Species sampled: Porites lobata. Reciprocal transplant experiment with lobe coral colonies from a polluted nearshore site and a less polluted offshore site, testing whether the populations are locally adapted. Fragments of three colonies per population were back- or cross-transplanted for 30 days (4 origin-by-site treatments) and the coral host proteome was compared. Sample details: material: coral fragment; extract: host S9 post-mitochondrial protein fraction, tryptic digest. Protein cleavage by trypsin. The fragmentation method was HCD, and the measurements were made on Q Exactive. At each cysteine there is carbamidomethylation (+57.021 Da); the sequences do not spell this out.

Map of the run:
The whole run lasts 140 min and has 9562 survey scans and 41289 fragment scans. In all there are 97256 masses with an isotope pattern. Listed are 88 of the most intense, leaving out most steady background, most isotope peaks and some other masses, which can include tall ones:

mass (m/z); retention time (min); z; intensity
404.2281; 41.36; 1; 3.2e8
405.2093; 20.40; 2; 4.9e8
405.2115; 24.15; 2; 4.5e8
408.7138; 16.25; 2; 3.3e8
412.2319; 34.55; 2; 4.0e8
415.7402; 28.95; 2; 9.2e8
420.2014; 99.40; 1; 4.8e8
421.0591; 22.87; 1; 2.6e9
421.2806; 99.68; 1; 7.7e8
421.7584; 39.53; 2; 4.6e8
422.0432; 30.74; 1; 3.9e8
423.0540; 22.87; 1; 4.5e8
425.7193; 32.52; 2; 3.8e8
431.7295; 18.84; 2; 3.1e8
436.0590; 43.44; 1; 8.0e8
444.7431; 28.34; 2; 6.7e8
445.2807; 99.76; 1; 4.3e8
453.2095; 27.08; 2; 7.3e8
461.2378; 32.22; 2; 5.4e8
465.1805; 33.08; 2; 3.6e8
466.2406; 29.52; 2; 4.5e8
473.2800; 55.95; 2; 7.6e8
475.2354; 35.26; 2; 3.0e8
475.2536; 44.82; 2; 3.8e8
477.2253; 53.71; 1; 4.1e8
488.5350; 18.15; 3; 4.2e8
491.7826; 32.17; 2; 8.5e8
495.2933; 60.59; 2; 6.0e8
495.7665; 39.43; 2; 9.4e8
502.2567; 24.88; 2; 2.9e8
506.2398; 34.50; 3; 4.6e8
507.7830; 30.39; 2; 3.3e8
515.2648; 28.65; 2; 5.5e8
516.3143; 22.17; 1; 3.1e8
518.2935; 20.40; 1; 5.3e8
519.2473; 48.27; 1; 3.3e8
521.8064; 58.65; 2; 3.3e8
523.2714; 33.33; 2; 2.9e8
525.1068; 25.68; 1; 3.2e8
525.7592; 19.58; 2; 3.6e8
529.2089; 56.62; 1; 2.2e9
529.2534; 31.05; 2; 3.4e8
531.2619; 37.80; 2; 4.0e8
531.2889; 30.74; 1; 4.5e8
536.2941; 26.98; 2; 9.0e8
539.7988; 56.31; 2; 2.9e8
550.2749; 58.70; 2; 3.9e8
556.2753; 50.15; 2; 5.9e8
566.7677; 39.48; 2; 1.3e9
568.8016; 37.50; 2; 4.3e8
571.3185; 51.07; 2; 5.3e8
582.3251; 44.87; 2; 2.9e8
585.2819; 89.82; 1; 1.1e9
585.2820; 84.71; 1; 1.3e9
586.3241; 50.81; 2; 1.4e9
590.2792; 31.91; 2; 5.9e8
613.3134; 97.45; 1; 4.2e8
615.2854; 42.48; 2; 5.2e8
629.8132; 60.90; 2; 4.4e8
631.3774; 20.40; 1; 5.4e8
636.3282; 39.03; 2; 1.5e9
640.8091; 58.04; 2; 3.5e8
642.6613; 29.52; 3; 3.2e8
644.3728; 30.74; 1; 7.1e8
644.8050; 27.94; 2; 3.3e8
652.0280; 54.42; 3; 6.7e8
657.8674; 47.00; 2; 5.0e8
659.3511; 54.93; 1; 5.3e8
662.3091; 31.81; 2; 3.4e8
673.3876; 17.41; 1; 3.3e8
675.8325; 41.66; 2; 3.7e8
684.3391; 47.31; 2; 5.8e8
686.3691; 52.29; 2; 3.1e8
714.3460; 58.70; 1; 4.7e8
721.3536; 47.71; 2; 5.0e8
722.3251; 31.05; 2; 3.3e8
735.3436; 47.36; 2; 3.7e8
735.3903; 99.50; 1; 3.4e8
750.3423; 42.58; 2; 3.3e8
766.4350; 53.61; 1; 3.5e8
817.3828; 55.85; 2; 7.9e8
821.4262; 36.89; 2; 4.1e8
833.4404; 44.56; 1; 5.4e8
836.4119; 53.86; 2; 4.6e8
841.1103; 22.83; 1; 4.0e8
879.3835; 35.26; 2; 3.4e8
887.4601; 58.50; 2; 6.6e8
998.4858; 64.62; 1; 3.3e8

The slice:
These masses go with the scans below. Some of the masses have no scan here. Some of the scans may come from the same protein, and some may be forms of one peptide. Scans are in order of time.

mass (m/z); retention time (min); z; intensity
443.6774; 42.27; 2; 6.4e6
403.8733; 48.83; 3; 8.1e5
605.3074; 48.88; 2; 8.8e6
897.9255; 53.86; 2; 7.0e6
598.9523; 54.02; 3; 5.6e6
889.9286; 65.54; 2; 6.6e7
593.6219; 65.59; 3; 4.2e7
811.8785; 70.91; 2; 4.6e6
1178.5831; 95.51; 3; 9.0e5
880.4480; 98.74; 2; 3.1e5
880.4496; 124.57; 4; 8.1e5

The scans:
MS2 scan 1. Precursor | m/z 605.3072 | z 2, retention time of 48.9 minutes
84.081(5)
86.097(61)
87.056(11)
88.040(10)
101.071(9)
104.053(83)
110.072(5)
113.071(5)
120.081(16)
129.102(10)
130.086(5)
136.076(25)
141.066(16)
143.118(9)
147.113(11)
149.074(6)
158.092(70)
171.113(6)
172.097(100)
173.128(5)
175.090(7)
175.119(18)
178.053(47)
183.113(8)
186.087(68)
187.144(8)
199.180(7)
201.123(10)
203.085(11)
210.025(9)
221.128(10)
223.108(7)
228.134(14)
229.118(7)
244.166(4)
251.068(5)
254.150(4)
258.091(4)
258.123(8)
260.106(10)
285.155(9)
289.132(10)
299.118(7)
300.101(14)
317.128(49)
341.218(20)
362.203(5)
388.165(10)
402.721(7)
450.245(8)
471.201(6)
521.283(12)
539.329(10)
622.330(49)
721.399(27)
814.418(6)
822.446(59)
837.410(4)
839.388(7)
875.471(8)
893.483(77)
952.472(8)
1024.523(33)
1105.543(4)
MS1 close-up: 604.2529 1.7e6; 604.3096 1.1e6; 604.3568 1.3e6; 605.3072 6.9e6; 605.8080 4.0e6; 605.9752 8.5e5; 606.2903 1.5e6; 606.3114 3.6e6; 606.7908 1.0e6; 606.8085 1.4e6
Rank 1: NAMATVTAFQR
Confidence: 0.99
Assignments:
84.081(5) <?>
86.097(61) <?>
87.056(11) <a1>
88.040(10) <?>
101.071(9) <immonium Q>
104.053(83) <immonium M>
110.072(5) <?>
113.071(5) <?>
120.081(16) <immonium F>
129.102(10) <?>
130.086(5) <?>
136.076(25) <?>
141.066(16) <?>
143.118(9) <?>
147.113(11) <?>
149.074(6) <?>
158.092(70) <a2>
171.113(6) <?>
172.097(100) <?>
173.128(5) <TV-CO internal>
175.090(7) <AM-CO internal>
175.119(18) <y1>
178.053(47) <?>
183.113(8) <TV-H2O internal>
186.087(68) <b2>
187.144(8) <?>
199.180(7) <?>
201.123(10) <TV internal>
203.085(11) <AM internal>
210.025(9) <?>
221.128(10) <?>
223.108(7) <?>
228.134(14) <?>
229.118(7) <?>
244.166(4) <?>
251.068(5) <?>
254.150(4) <?>
258.091(4) <?>
258.123(8) <?>
260.106(10) <?>
285.155(9) <?>
289.132(10) <a3>
299.118(7) <b3-H2O>
300.101(14) <b3-NH3>
317.128(49) <b3>
341.218(20) <?>
362.203(5) <?>
388.165(10) <b4>
402.721(7) <y7-H2O 2+>
450.245(8) <y3>
471.201(6) <b5-H2O>
521.283(12) <y4>
539.329(10) <?>
622.330(49) <y5>
721.399(27) <y6>
814.418(6) <?>
822.446(59) <y7>
837.410(4) <?>
839.388(7) <?>
875.471(8) <y8-H2O>
893.483(77) <y8>
952.472(8) <?>
1024.523(33) <y9>
1105.543(4) <?>

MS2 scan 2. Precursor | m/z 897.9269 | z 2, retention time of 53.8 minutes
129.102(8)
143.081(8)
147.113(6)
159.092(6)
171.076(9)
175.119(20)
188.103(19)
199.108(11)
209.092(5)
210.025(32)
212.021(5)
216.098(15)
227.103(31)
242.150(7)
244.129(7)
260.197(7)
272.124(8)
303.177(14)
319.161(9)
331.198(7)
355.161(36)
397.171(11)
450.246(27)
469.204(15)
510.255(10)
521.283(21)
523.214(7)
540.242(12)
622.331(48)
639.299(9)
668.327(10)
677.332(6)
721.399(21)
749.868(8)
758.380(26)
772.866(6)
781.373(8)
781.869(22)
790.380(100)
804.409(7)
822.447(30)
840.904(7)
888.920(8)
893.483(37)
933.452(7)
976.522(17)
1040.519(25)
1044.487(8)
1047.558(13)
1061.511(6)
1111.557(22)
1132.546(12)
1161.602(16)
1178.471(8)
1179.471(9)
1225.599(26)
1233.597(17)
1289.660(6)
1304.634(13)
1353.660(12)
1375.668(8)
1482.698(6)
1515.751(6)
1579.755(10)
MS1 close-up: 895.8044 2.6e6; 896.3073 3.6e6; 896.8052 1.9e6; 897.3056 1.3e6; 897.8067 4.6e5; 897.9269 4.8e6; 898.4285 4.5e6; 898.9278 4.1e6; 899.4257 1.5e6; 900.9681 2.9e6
Against scan 1, this peptide measures about 585.24 Da heavier. Recurring here: that scan's y1, y3, y4, y5, y6, y7 and y8.
Rank 1: NTPEQNAM(+15.99)ATVTAFQR
Confidence: 0.99
Assignments:
129.102(8) <?>
143.081(8) <?>
147.113(6) <?>
159.092(6) <?>
171.076(9) <?>
175.119(20) <y1>
188.103(19) <a2>
199.108(11) <TP internal>
209.092(5) <PE-H2O internal>
210.025(32) <?>
212.021(5) <?>
216.098(15) <b2>
227.103(31) <PE internal>
242.150(7) <?>
244.129(7) <?>
260.197(7) <?>
272.124(8) <?>
303.177(14) <y2>
319.161(9) <?>
331.198(7) <?>
355.161(36) <PEQ internal>
397.171(11) <?>
450.246(27) <y3>
469.204(15) <PEQN internal>
510.255(10) <?>
521.283(21) <y4>
523.214(7) <?>
540.242(12) <PEQNA internal>
622.331(48) <y5>
639.299(9) <?>
668.327(10) <y12-H2O 2+>
677.332(6) <y12 2+>
721.399(21) <y6>
749.868(8) <?>
758.380(26) <y14-CH4SO 2+>
772.866(6) <?>
781.373(8) <y14-H2O 2+>
781.869(22) <y14-NH3 2+>
790.380(100) <y14 2+>
804.409(7) <?>
822.447(30) <y7>
840.904(7) <y15 2+>
888.920(8) <parent-H2O 2+>
893.483(37) <y8>
933.452(7) <?>
976.522(17) <y9-CH4SO>
1040.519(25) <y9>
1044.487(8) <?>
1047.558(13) <y10-CH4SO>
1061.511(6) <?>
1111.557(22) <y10>
1132.546(12) <?>
1161.602(16) <y11-CH4SO>
1178.471(8) <?>
1179.471(9) <?>
1225.599(26) <y11>
1233.597(17) <?>
1289.660(6) <y12-CH4SO>
1304.634(13) <?>
1353.660(12) <y12>
1375.668(8) <?>
1482.698(6) <y13>
1515.751(6) <y14-CH4SO>
1579.755(10) <y14>

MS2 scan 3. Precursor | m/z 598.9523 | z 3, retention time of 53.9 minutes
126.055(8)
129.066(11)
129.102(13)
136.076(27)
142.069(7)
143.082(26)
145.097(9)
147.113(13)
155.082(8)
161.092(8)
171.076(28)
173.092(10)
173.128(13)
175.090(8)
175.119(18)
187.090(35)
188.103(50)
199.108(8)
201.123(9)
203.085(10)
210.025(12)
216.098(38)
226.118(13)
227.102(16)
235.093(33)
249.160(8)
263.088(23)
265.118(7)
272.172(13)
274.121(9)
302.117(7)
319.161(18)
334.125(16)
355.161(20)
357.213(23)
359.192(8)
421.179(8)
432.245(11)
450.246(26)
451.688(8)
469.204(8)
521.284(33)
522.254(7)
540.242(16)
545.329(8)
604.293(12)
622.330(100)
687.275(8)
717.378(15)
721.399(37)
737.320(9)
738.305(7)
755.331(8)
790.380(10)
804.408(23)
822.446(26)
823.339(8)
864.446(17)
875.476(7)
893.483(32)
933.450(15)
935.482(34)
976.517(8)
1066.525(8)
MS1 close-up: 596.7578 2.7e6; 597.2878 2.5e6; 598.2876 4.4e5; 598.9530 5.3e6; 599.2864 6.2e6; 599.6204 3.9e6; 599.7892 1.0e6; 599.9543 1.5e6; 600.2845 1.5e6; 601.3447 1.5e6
Same neutral mass as scan 2, at another charge and at about the same time. Shared peaks include that scan's y1, y3, y4, y5, y6, y7, y8 and y14 2+.
Rank 1: NTPEQNAM(+15.99)ATVTAFQR
Confidence: 0.99
Assignments:
126.055(8) <?>
129.066(11) <?>
129.102(13) <?>
136.076(27) <?>
142.069(7) <?>
143.082(26) <?>
145.097(9) <?>
147.113(13) <?>
155.082(8) <?>
161.092(8) <?>
171.076(28) <?>
173.092(10) <?>
173.128(13) <?>
175.090(8) <?>
175.119(18) <y1>
187.090(35) <?>
188.103(50) <a2>
199.108(8) <?>
201.123(9) <?>
203.085(10) <?>
210.025(12) <?>
216.098(38) <b2>
226.118(13) <?>
227.102(16) <?>
235.093(33) <?>
249.160(8) <?>
263.088(23) <?>
265.118(7) <?>
272.172(13) <?>
274.121(9) <?>
302.117(7) <?>
319.161(18) <?>
334.125(16) <?>
355.161(20) <PEQ internal>
357.213(23) <?>
359.192(8) <?>
421.179(8) <?>
432.245(11) <?>
450.246(26) <y3>
451.688(8) <?>
469.204(8) <PEQN internal>
521.284(33) <y4>
522.254(7) <?>
540.242(16) <PEQNA internal>
545.329(8) <?>
604.293(12) <y11-H2O 2+>
622.330(100) <y5>
687.275(8) <PEQNAM(+15.99) internal>
717.378(15) <?>
721.399(37) <y6>
737.320(9) <b7-H2O>
738.305(7) <b7-NH3>
755.331(8) <b7>
790.380(10) <y14 2+>
804.408(23) <?>
822.446(26) <y7>
823.339(8) <?>
864.446(17) <?>
875.476(7) <y8-H2O>
893.483(32) <y8>
933.450(15) <?>
935.482(34) <?>
976.517(8) <y9-CH4SO>
1066.525(8) <?>

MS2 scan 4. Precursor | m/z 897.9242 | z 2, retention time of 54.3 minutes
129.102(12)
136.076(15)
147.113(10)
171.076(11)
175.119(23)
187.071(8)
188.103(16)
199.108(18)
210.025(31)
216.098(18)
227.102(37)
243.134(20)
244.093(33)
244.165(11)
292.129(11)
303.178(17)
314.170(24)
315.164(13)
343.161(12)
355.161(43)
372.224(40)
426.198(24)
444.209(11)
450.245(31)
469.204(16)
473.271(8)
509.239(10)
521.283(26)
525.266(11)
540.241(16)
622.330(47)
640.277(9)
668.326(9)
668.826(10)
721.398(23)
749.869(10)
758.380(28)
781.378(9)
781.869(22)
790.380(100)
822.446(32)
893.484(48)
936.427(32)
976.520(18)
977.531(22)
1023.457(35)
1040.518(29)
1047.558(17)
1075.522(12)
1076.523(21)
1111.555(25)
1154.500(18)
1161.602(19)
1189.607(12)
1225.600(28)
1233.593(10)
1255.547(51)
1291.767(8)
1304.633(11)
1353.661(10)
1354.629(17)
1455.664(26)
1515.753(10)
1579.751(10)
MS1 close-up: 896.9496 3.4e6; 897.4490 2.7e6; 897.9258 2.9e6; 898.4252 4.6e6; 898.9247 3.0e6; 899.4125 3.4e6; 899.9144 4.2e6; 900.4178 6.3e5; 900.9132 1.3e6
The same neutral mass as scan 3, at another charge and at about the same time. The peaks in common include that scan's y1, y3, y4, y5, y6, y7, y8 and y14 2+.
Rank 1: NTPEQNAM(+15.99)ATVTAFQR
Confidence: 0.99
Assignments:
129.102(12) <?>
136.076(15) <?>
147.113(10) <?>
171.076(11) <?>
175.119(23) <y1>
187.071(8) <?>
188.103(16) <a2>
199.108(18) <?>
210.025(31) <?>
216.098(18) <b2>
227.102(37) <?>
243.134(20) <?>
244.093(33) <?>
244.165(11) <?>
292.129(11) <?>
303.178(17) <y2>
314.170(24) <?>
315.164(13) <?>
343.161(12) <?>
355.161(43) <PEQ internal>
372.224(40) <?>
426.198(24) <?>
444.209(11) <?>
450.245(31) <y3>
469.204(16) <PEQN internal>
473.271(8) <?>
509.239(10) <?>
521.283(26) <y4>
525.266(11) <?>
540.241(16) <PEQNA internal>
622.330(47) <y5>
640.277(9) <?>
668.326(9) <y12-H2O 2+>
668.826(10) <y12-NH3 2+>
721.398(23) <y6>
749.869(10) <?>
758.380(28) <y14-CH4SO 2+>
781.378(9) <y14-H2O 2+>
781.869(22) <y14-NH3 2+>
790.380(100) <y14 2+>
822.446(32) <y7>
893.484(48) <y8>
936.427(32) <?>
976.520(18) <y9-CH4SO>
977.531(22) <y9-CH4SO isotope>
1023.457(35) <?>
1040.518(29) <y9>
1047.558(17) <y10-CH4SO>
1075.522(12) <?>
1076.523(21) <?>
1111.555(25) <y10>
1154.500(18) <?>
1161.602(19) <y11-CH4SO>
1189.607(12) <?>
1225.600(28) <y11>
1233.593(10) <?>
1255.547(51) <?>
1291.767(8) <?>
1304.633(11) <?>
1353.661(10) <y12>
1354.629(17) <?>
1455.664(26) <?>
1515.753(10) <y14-CH4SO>
1579.751(10) <y14>
Apparently also in the isolation window: IEAYQLGQAMSQTPGAK (2+, m/z 896.95): 147.113 is y1, 243.134 is b2, 314.170 is b3, 372.224 is y4, 473.271 is y5, 1075.522 is y11

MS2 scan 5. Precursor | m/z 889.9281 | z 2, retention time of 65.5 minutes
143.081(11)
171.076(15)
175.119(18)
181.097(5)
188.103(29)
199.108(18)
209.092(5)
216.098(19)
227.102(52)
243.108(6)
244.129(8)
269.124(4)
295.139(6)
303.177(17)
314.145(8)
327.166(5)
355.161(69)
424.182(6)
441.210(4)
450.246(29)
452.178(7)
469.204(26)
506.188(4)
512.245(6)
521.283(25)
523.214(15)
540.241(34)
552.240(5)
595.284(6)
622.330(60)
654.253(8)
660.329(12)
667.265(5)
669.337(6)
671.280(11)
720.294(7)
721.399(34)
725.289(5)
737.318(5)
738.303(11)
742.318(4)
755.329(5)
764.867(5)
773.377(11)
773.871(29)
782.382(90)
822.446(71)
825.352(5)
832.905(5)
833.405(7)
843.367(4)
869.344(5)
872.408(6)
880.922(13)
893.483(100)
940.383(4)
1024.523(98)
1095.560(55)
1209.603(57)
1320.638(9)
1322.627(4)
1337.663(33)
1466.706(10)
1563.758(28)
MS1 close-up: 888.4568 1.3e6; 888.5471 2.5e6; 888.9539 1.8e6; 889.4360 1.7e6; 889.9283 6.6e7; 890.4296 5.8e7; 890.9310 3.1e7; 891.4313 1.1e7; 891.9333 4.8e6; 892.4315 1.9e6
Relative to scan 4, this peptide measures about 15.99 Da lighter. Shared peaks include that scan's y1, y2, y3, y4, y5, y6, y7 and y8. Shifted by that mass: that scan's y9 to 1024.523, y10 to 1095.560, y11 to 1209.603, y12 to 1337.663, y14 to 1563.758.
Rank 1: NTPEQNAMATVTAFQR
Confidence: 0.99
Assignments:
143.081(11) <?>
171.076(15) <?>
175.119(18) <y1>
181.097(5) <TP-H2O internal>
188.103(29) <a2>
199.108(18) <TP internal>
209.092(5) <PE-H2O internal>
216.098(19) <b2>
227.102(52) <PE internal>
243.108(6) <QN internal>
244.129(8) <?>
269.124(4) <?>
295.139(6) <b3-H2O>
303.177(17) <y2>
314.145(8) <QNA internal>
327.166(5) <?>
355.161(69) <PEQ internal>
424.182(6) <b4-H2O>
441.210(4) <?>
450.246(29) <y3>
452.178(7) <?>
469.204(26) <PEQN internal>
506.188(4) <?>
512.245(6) <?>
521.283(25) <y4>
523.214(15) <?>
540.241(34) <PEQNA internal>
552.240(5) <b5-H2O>
595.284(6) <?>
622.330(60) <y5>
654.253(8) <?>
660.329(12) <y12-H2O 2+>
667.265(5) <b6-NH3>
669.337(6) <y12 2+>
671.280(11) <PEQNAM internal>
720.294(7) <?>
721.399(34) <y6>
725.289(5) <?>
737.318(5) <b7-H2O>
738.303(11) <b7-NH3>
742.318(4) <?>
755.329(5) <b7>
764.867(5) <?>
773.377(11) <y14-H2O 2+>
773.871(29) <y14-NH3 2+>
782.382(90) <y14 2+>
822.446(71) <y7>
825.352(5) <?>
832.905(5) <y15 2+>
833.405(7) <y15 2+ isotope>
843.367(4) <?>
869.344(5) <b8-NH3>
872.408(6) <?>
880.922(13) <parent-H2O 2+>
893.483(100) <y8>
940.383(4) <b9-NH3>
1024.523(98) <y9>
1095.560(55) <y10>
1209.603(57) <y11>
1320.638(9) <y12-NH3>
1322.627(4) <?>
1337.663(33) <y12>
1466.706(10) <y13>
1563.758(28) <y14>

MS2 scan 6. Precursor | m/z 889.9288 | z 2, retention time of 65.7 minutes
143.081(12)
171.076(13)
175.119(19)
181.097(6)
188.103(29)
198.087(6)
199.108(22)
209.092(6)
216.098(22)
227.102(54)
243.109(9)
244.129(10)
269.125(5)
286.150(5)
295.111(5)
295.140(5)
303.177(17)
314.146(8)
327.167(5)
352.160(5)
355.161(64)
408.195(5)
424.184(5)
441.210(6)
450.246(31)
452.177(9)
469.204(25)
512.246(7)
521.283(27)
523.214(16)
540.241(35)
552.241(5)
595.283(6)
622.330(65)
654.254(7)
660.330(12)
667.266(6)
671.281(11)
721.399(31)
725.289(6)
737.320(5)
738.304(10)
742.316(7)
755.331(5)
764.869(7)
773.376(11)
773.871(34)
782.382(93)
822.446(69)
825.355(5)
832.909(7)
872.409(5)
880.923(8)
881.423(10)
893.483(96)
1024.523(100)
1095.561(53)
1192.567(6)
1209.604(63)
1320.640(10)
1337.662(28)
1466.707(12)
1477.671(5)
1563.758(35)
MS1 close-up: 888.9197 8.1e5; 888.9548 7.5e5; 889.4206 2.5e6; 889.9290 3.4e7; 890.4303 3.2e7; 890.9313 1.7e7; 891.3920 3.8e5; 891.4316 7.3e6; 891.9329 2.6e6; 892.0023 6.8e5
The same precursor as scan 5 and at about the same time. Recurring here: scan 5's y9, y10, y11, y12, y13, y14, y14 2+ and y15 2+.
Rank 1: NTPEQNAMATVTAFQR
Confidence: 0.99
Assignments:
143.081(12) <?>
171.076(13) <?>
175.119(19) <y1>
181.097(6) <TP-H2O internal>
188.103(29) <a2>
198.087(6) <b2-H2O>
199.108(22) <TP internal>
209.092(6) <PE-H2O internal>
216.098(22) <b2>
227.102(54) <PE internal>
243.109(9) <QN internal>
244.129(10) <?>
269.125(5) <?>
286.150(5) <y2-NH3>
295.111(5) <?>
295.140(5) <b3-H2O>
303.177(17) <y2>
314.146(8) <QNA internal>
327.167(5) <?>
352.160(5) <?>
355.161(64) <PEQ internal>
408.195(5) <?>
424.184(5) <b4-H2O>
441.210(6) <?>
450.246(31) <y3>
452.177(9) <?>
469.204(25) <PEQN internal>
512.246(7) <?>
521.283(27) <y4>
523.214(16) <?>
540.241(35) <PEQNA internal>
552.241(5) <b5-H2O>
595.283(6) <?>
622.330(65) <y5>
654.254(7) <?>
660.330(12) <y12-H2O 2+>
667.266(6) <b6-NH3>
671.281(11) <PEQNAM internal>
721.399(31) <y6>
725.289(6) <?>
737.320(5) <b7-H2O>
738.304(10) <b7-NH3>
742.316(7) <?>
755.331(5) <b7>
764.869(7) <?>
773.376(11) <y14-H2O 2+>
773.871(34) <y14-NH3 2+>
782.382(93) <y14 2+>
822.446(69) <y7>
825.355(5) <?>
832.909(7) <y15 2+>
872.409(5) <?>
880.923(8) <parent-H2O 2+>
881.423(10) <parent-H2O 2+ isotope>
893.483(96) <y8>
1024.523(100) <y9>
1095.561(53) <y10>
1192.567(6) <y11-NH3>
1209.604(63) <y11>
1320.640(10) <y12-NH3>
1337.662(28) <y12>
1466.707(12) <y13>
1477.671(5) <?>
1563.758(35) <y14>

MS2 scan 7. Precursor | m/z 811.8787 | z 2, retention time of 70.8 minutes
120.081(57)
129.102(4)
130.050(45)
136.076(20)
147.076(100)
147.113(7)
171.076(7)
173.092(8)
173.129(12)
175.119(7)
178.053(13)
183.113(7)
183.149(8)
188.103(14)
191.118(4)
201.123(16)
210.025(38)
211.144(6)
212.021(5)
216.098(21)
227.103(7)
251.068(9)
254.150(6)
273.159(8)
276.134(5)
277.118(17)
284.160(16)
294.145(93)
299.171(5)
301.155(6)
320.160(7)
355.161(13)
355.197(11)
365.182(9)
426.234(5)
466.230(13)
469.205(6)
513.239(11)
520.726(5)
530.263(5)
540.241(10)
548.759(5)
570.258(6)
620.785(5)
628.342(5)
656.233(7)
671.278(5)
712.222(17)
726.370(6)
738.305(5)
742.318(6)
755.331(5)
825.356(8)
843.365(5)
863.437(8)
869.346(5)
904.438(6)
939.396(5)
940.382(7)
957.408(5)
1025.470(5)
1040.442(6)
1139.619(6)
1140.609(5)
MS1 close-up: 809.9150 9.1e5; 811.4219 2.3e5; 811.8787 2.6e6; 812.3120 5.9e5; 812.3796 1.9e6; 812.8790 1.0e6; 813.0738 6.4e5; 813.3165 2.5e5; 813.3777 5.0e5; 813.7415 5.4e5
Relative to scan 5, this peptide measures about 156.10 Da lighter. The peaks in common include scan 5's b2 and b7. Moved by the same mass: scan 5's y2 to 147.076 (y1 here), y3 to 294.145 (y2 here), y4 to 365.182 (y3 here), y5 to 466.230 (y4 here).
Rank 1: NTPEQNAMATVTAFQ
Confidence: 0.99
Assignments:
120.081(57) <immonium F>
129.102(4) <?>
130.050(45) <y1-NH3>
136.076(20) <?>
147.076(100) <y1>
147.113(7) <?>
171.076(7) <?>
173.092(8) <AT internal>
173.129(12) <TV-CO internal>
175.119(7) <?>
178.053(13) <?>
183.113(7) <TV-H2O internal>
183.149(8) <?>
188.103(14) <a2>
191.118(4) <?>
201.123(16) <TV internal>
210.025(38) <?>
211.144(6) <?>
212.021(5) <?>
216.098(21) <b2>
227.103(7) <PE internal>
251.068(9) <?>
254.150(6) <?>
273.159(8) <?>
276.134(5) <y2-H2O>
277.118(17) <y2-NH3>
284.160(16) <?>
294.145(93) <y2>
299.171(5) <?>
301.155(6) <?>
320.160(7) <TAF internal>
355.161(13) <PEQ internal>
355.197(11) <?>
365.182(9) <y3>
426.234(5) <?>
466.230(13) <y4>
469.205(6) <PEQN internal>
513.239(11) <?>
520.726(5) <?>
530.263(5) <?>
540.241(10) <PEQNA internal>
548.759(5) <?>
570.258(6) <?>
620.785(5) <?>
628.342(5) <?>
656.233(7) <?>
671.278(5) <PEQNAM internal>
712.222(17) <?>
726.370(6) <?>
738.305(5) <b7-NH3>
742.318(6) <?>
755.331(5) <b7>
825.356(8) <?>
843.365(5) <?>
863.437(8) <?>
869.346(5) <b8-NH3>
904.438(6) <?>
939.396(5) <b9-H2O>
940.382(7) <b9-NH3>
957.408(5) <b9>
1025.470(5) <?>
1040.442(6) <b10-H2O>
1139.619(6) <?>
1140.609(5) <?>

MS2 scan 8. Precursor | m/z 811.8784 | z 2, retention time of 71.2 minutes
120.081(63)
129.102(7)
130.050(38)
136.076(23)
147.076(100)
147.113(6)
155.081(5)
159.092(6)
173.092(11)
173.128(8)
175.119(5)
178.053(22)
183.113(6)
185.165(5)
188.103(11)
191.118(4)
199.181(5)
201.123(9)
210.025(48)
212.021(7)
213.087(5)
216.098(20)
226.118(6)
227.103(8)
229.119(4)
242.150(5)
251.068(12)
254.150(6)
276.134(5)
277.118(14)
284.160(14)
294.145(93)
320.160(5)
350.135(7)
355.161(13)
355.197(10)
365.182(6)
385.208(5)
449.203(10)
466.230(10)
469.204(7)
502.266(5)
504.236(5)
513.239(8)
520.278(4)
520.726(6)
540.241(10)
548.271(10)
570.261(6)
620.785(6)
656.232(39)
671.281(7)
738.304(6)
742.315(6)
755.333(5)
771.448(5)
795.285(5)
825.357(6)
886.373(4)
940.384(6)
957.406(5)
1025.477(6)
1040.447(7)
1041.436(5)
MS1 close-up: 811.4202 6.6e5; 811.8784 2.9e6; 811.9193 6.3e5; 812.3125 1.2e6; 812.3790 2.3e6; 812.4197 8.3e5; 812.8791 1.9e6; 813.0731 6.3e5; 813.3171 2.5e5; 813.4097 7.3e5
Same precursor as scan 7 and at about the same time. The peaks in common include scan 7's b2, b7, b9, y1, y2, y3 and y4.
Rank 1: NTPEQNAMATVTAFQ
Confidence: 0.99
Assignments:
120.081(63) <immonium F>
129.102(7) <?>
130.050(38) <y1-NH3>
136.076(23) <?>
147.076(100) <y1>
147.113(6) <?>
155.081(5) <AT-H2O internal>
159.092(6) <?>
173.092(11) <AT internal>
173.128(8) <TV-CO internal>
175.119(5) <?>
178.053(22) <?>
183.113(6) <TV-H2O internal>
185.165(5) <?>
188.103(11) <a2>
191.118(4) <?>
199.181(5) <?>
201.123(9) <TV internal>
210.025(48) <?>
212.021(7) <?>
213.087(5) <?>
216.098(20) <b2>
226.118(6) <?>
227.103(8) <PE internal>
229.119(4) <?>
242.150(5) <?>
251.068(12) <?>
254.150(6) <?>
276.134(5) <y2-H2O>
277.118(14) <y2-NH3>
284.160(14) <?>
294.145(93) <y2>
320.160(5) <TAF internal>
350.135(7) <?>
355.161(13) <PEQ internal>
355.197(10) <?>
365.182(6) <y3>
385.208(5) <?>
449.203(10) <y4-NH3>
466.230(10) <y4>
469.204(7) <PEQN internal>
502.266(5) <?>
504.236(5) <?>
513.239(8) <?>
520.278(4) <?>
520.726(6) <?>
540.241(10) <PEQNA internal>
548.271(10) <y5-NH3>
570.261(6) <?>
620.785(6) <?>
656.232(39) <?>
671.281(7) <PEQNAM internal>
738.304(6) <b7-NH3>
742.315(6) <?>
755.333(5) <b7>
771.448(5) <?>
795.285(5) <?>
825.357(6) <?>
886.373(4) <b8>
940.384(6) <b9-NH3>
957.406(5) <b9>
1025.477(6) <?>
1040.447(7) <b10-H2O>
1041.436(5) <b10-NH3>

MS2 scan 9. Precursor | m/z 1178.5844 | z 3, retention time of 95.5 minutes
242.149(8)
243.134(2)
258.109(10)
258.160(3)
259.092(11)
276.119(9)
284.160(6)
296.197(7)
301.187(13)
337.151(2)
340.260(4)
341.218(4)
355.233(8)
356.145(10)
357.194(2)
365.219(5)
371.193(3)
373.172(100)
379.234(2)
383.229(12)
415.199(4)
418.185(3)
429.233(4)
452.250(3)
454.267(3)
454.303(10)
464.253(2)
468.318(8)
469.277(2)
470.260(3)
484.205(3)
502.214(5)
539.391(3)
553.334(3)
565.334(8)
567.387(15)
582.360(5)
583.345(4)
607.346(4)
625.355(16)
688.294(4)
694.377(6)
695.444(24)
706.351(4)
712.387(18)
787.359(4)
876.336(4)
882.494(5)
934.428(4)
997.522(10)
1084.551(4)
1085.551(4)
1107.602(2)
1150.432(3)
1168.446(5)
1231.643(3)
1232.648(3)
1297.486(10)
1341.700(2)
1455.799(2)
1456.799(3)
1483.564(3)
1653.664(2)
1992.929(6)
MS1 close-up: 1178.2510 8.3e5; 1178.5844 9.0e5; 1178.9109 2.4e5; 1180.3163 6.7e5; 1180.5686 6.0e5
Rank 1: TIPVAM(+15.99)PGVVFLSGGQ(+0.98)SEEEASVNLNAINQYPGK
Confidence: 0.20
Could also be: TIPVAMP(+15.99)GVVFLSGGQSEEEASVNLNAINQYPGK with an M+1 precursor, probability 0.20; TIPVAM(+15.99)PGVVFLSGGQSEEEASVNLNAINQYPGK with an M+1 precursor, probability 0.05
Assignments (first sequence):
242.149(8) <?>
243.134(2) <?>
258.109(10) <?>
258.160(3) <?>
259.092(11) <?>
276.119(9) <?>
284.160(6) <y3-NH3>
296.197(7) <?>
301.187(13) <y3>
337.151(2) <?>
340.260(4) <?>
341.218(4) <?>
355.233(8) <?>
356.145(10) <?>
357.194(2) <?>
365.219(5) <?>
371.193(3) <?>
373.172(100) <?>
379.234(2) <?>
383.229(12) <?>
415.199(4) <?>
418.185(3) <?>
429.233(4) <?>
452.250(3) <?>
454.267(3) <?>
454.303(10) <?>
464.253(2) <y4>
468.318(8) <?>
469.277(2) <?>
470.260(3) <?>
484.205(3) <?>
502.214(5) <?>
539.391(3) <?>
553.334(3) <?>
565.334(8) <b6-CH4SO>
567.387(15) <?>
582.360(5) <?>
583.345(4) <?>
607.346(4) <?>
625.355(16) <?>
688.294(4) <?>
694.377(6) <?>
695.444(24) <?>
706.351(4) <y6>
712.387(18) <?>
787.359(4) <?>
876.336(4) <?>
882.494(5) <?>
934.428(4) <?>
997.522(10) <?>
1084.551(4) <?>
1085.551(4) <?>
1107.602(2) <?>
1150.432(3) <?>
1168.446(5) <?>
1231.643(3) <y11>
1232.648(3) <y11 isotope>
1297.486(10) <?>
1341.700(2) <?>
1455.799(2) <?>
1456.799(3) <?>
1483.564(3) <?>
1653.664(2) <?>
1992.929(6) <?>

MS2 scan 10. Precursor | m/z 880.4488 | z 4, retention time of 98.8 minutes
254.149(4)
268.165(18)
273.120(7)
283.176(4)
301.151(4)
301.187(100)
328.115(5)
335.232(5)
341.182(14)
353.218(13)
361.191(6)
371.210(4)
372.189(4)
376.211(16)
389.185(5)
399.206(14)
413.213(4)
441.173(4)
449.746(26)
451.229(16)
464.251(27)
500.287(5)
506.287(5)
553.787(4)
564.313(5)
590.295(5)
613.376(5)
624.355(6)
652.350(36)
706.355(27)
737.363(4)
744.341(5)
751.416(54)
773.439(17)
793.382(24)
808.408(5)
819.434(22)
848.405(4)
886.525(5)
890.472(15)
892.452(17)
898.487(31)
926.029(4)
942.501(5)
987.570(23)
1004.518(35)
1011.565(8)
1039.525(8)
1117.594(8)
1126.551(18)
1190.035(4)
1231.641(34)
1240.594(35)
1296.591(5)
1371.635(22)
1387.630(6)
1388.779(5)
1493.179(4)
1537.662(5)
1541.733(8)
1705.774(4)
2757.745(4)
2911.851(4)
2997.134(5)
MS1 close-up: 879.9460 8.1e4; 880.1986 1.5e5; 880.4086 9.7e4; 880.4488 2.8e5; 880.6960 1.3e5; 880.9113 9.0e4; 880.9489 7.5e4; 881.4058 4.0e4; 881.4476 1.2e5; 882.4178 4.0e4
Rank 1: TIPVAMPGVVFLSGGQSEEEASVNLNAINQYPGK with an M+2 precursor
Confidence: 0.60
Assignments:
254.149(4) <PGV internal>
268.165(18) <PVA internal>
273.120(7) <GQS internal>
283.176(4) <y3-H2O>
301.151(4) <SVN internal>
301.187(100) <y3>
328.115(5) <?>
335.232(5) <?>
341.182(14) <?>
353.218(13) <PGVV internal>
361.191(6) <?>
371.210(4) <?>
372.189(4) <ASVN internal>
376.211(16) <?>
389.185(5) <QYP internal>
399.206(14) <PVAM internal>
413.213(4) <NLNA internal>
441.173(4) <?>
449.746(26) <?>
451.229(16) <?>
464.251(27) <y4>
500.287(5) <PGVVF internal>
506.287(5) <?>
553.787(4) <?>
564.313(5) <?>
590.295(5) <?>
613.376(5) <?>
624.355(6) <?>
652.350(36) <?>
706.355(27) <y6>
737.363(4) <?>
744.341(5) <?>
751.416(54) <?>
773.439(17) <?>
793.382(24) <?>
808.408(5) <?>
819.434(22) <y7>
848.405(4) <?>
886.525(5) <?>
890.472(15) <y8>
892.452(17) <?>
898.487(31) <?>
926.029(4) <?>
942.501(5) <?>
987.570(23) <?>
1004.518(35) <y9>
1011.565(8) <?>
1039.525(8) <?>
1117.594(8) <y10>
1126.551(18) <?>
1190.035(4) <?>
1231.641(34) <y11>
1240.594(35) <?>
1296.591(5) <?>
1371.635(22) <?>
1387.630(6) <?>
1388.779(5) <?>
1493.179(4) <?>
1537.662(5) <?>
1541.733(8) <?>
1705.774(4) <?>
2757.745(4) <?>
2911.851(4) <?>
2997.134(5) <?>

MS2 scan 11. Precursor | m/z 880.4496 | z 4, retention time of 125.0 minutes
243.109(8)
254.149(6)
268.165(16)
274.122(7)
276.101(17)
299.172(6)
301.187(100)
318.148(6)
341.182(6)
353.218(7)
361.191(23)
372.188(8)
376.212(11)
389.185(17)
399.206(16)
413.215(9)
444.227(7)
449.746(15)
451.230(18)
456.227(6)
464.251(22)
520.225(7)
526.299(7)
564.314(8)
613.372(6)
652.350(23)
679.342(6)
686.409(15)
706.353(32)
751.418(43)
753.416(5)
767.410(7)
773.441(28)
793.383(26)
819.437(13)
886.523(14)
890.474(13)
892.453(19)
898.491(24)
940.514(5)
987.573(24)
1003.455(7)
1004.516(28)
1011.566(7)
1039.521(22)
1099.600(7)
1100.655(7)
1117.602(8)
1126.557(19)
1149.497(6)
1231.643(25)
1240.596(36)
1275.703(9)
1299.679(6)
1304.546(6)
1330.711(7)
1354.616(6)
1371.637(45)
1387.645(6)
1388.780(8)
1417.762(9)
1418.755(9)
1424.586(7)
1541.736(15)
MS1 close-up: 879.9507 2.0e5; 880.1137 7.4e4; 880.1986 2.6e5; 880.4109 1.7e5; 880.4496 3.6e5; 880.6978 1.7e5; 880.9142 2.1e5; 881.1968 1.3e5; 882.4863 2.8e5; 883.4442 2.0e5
Rank 1: TIPVAMPGVVFLSGGQSEEEASVNLNAINQYPGK with an M+2 precursor
Confidence: 0.90
Assignments:
243.109(8) <GGQ internal>
254.149(6) <PGV internal>
268.165(16) <PVA internal>
274.122(7) <?>
276.101(17) <?>
299.172(6) <LNA internal>
301.187(100) <y3>
318.148(6) <YPG internal>
341.182(6) <?>
353.218(7) <PGVV internal>
361.191(23) <?>
372.188(8) <ASVN internal>
376.212(11) <?>
389.185(17) <QYP internal>
399.206(16) <PVAM internal>
413.215(9) <NLNA internal>
444.227(7) <?>
449.746(15) <?>
451.230(18) <?>
456.227(6) <?>
464.251(22) <y4>
520.225(7) <?>
526.299(7) <?>
564.314(8) <?>
613.372(6) <PGVVFL internal>
652.350(23) <?>
679.342(6) <?>
686.409(15) <?>
706.353(32) <y6>
751.418(43) <?>
753.416(5) <?>
767.410(7) <b8>
773.441(28) <?>
793.383(26) <?>
819.437(13) <y7>
886.523(14) <?>
890.474(13) <y8>
892.453(19) <?>
898.491(24) <?>
940.514(5) <?>
987.573(24) <?>
1003.455(7) <?>
1004.516(28) <y9>
1011.566(7) <?>
1039.521(22) <?>
1099.600(7) <?>
1100.655(7) <?>
1117.602(8) <y10>
1126.557(19) <?>
1149.497(6) <?>
1231.643(25) <y11>
1240.596(36) <?>
1275.703(9) <?>
1299.679(6) <?>
1304.546(6) <?>
1330.711(7) <y12>
1354.616(6) <?>
1371.637(45) <?>
1387.645(6) <?>
1388.780(8) <?>
1417.762(9) <?>
1418.755(9) <?>
1424.586(7) <?>
1541.736(15) <?>

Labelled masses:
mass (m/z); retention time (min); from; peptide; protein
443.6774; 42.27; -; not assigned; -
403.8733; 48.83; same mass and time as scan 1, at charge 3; NAMATVTAFQR; Fructose-bisphosphate aldolase (A0ABN8NH48)
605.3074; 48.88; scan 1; NAMATVTAFQR; Fructose-bisphosphate aldolase (A0ABN8NH48)
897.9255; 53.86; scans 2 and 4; NTPEQNAM(+15.99)ATVTAFQR; Fructose-bisphosphate aldolase (A0ABN8NH48)
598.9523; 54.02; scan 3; NTPEQNAM(+15.99)ATVTAFQR; Fructose-bisphosphate aldolase (A0ABN8NH48)
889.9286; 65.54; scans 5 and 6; NTPEQNAMATVTAFQR; Fructose-bisphosphate aldolase (A0ABN8NH48)
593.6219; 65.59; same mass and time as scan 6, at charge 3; NTPEQNAMATVTAFQR; Fructose-bisphosphate aldolase (A0ABN8NH48)
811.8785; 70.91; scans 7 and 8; NTPEQNAMATVTAFQ; Fructose-bisphosphate aldolase (A0ABN8NH48)
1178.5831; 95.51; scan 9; TIPVAM(+15.99)PGVVFLSGGQ(+0.98)SEEEASVNLNAINQYPGK (only a guess); Fructose-bisphosphate aldolase (A0ABN8NH48), if the peptide is right
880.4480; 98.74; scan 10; TIPVAMPGVVFLSGGQSEEEASVNLNAINQYPGK with an M+2 precursor (uncertain); Fructose-bisphosphate aldolase (A0ABN8NH48), if the peptide is right
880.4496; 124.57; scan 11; TIPVAMPGVVFLSGGQSEEEASVNLNAINQYPGK with an M+2 precursor; Fructose-bisphosphate aldolase (A0ABN8NH48)

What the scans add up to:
- Scans 1, 2, 3, 4, 5, 6, 7, 8 and 11: 4 peptides of Fructose-bisphosphate aldolase (PLOB_00017641, A0ABN8NH48). These scans cover residues 241-290 of its 359 residues. Scans 9 and 10 may belong here too.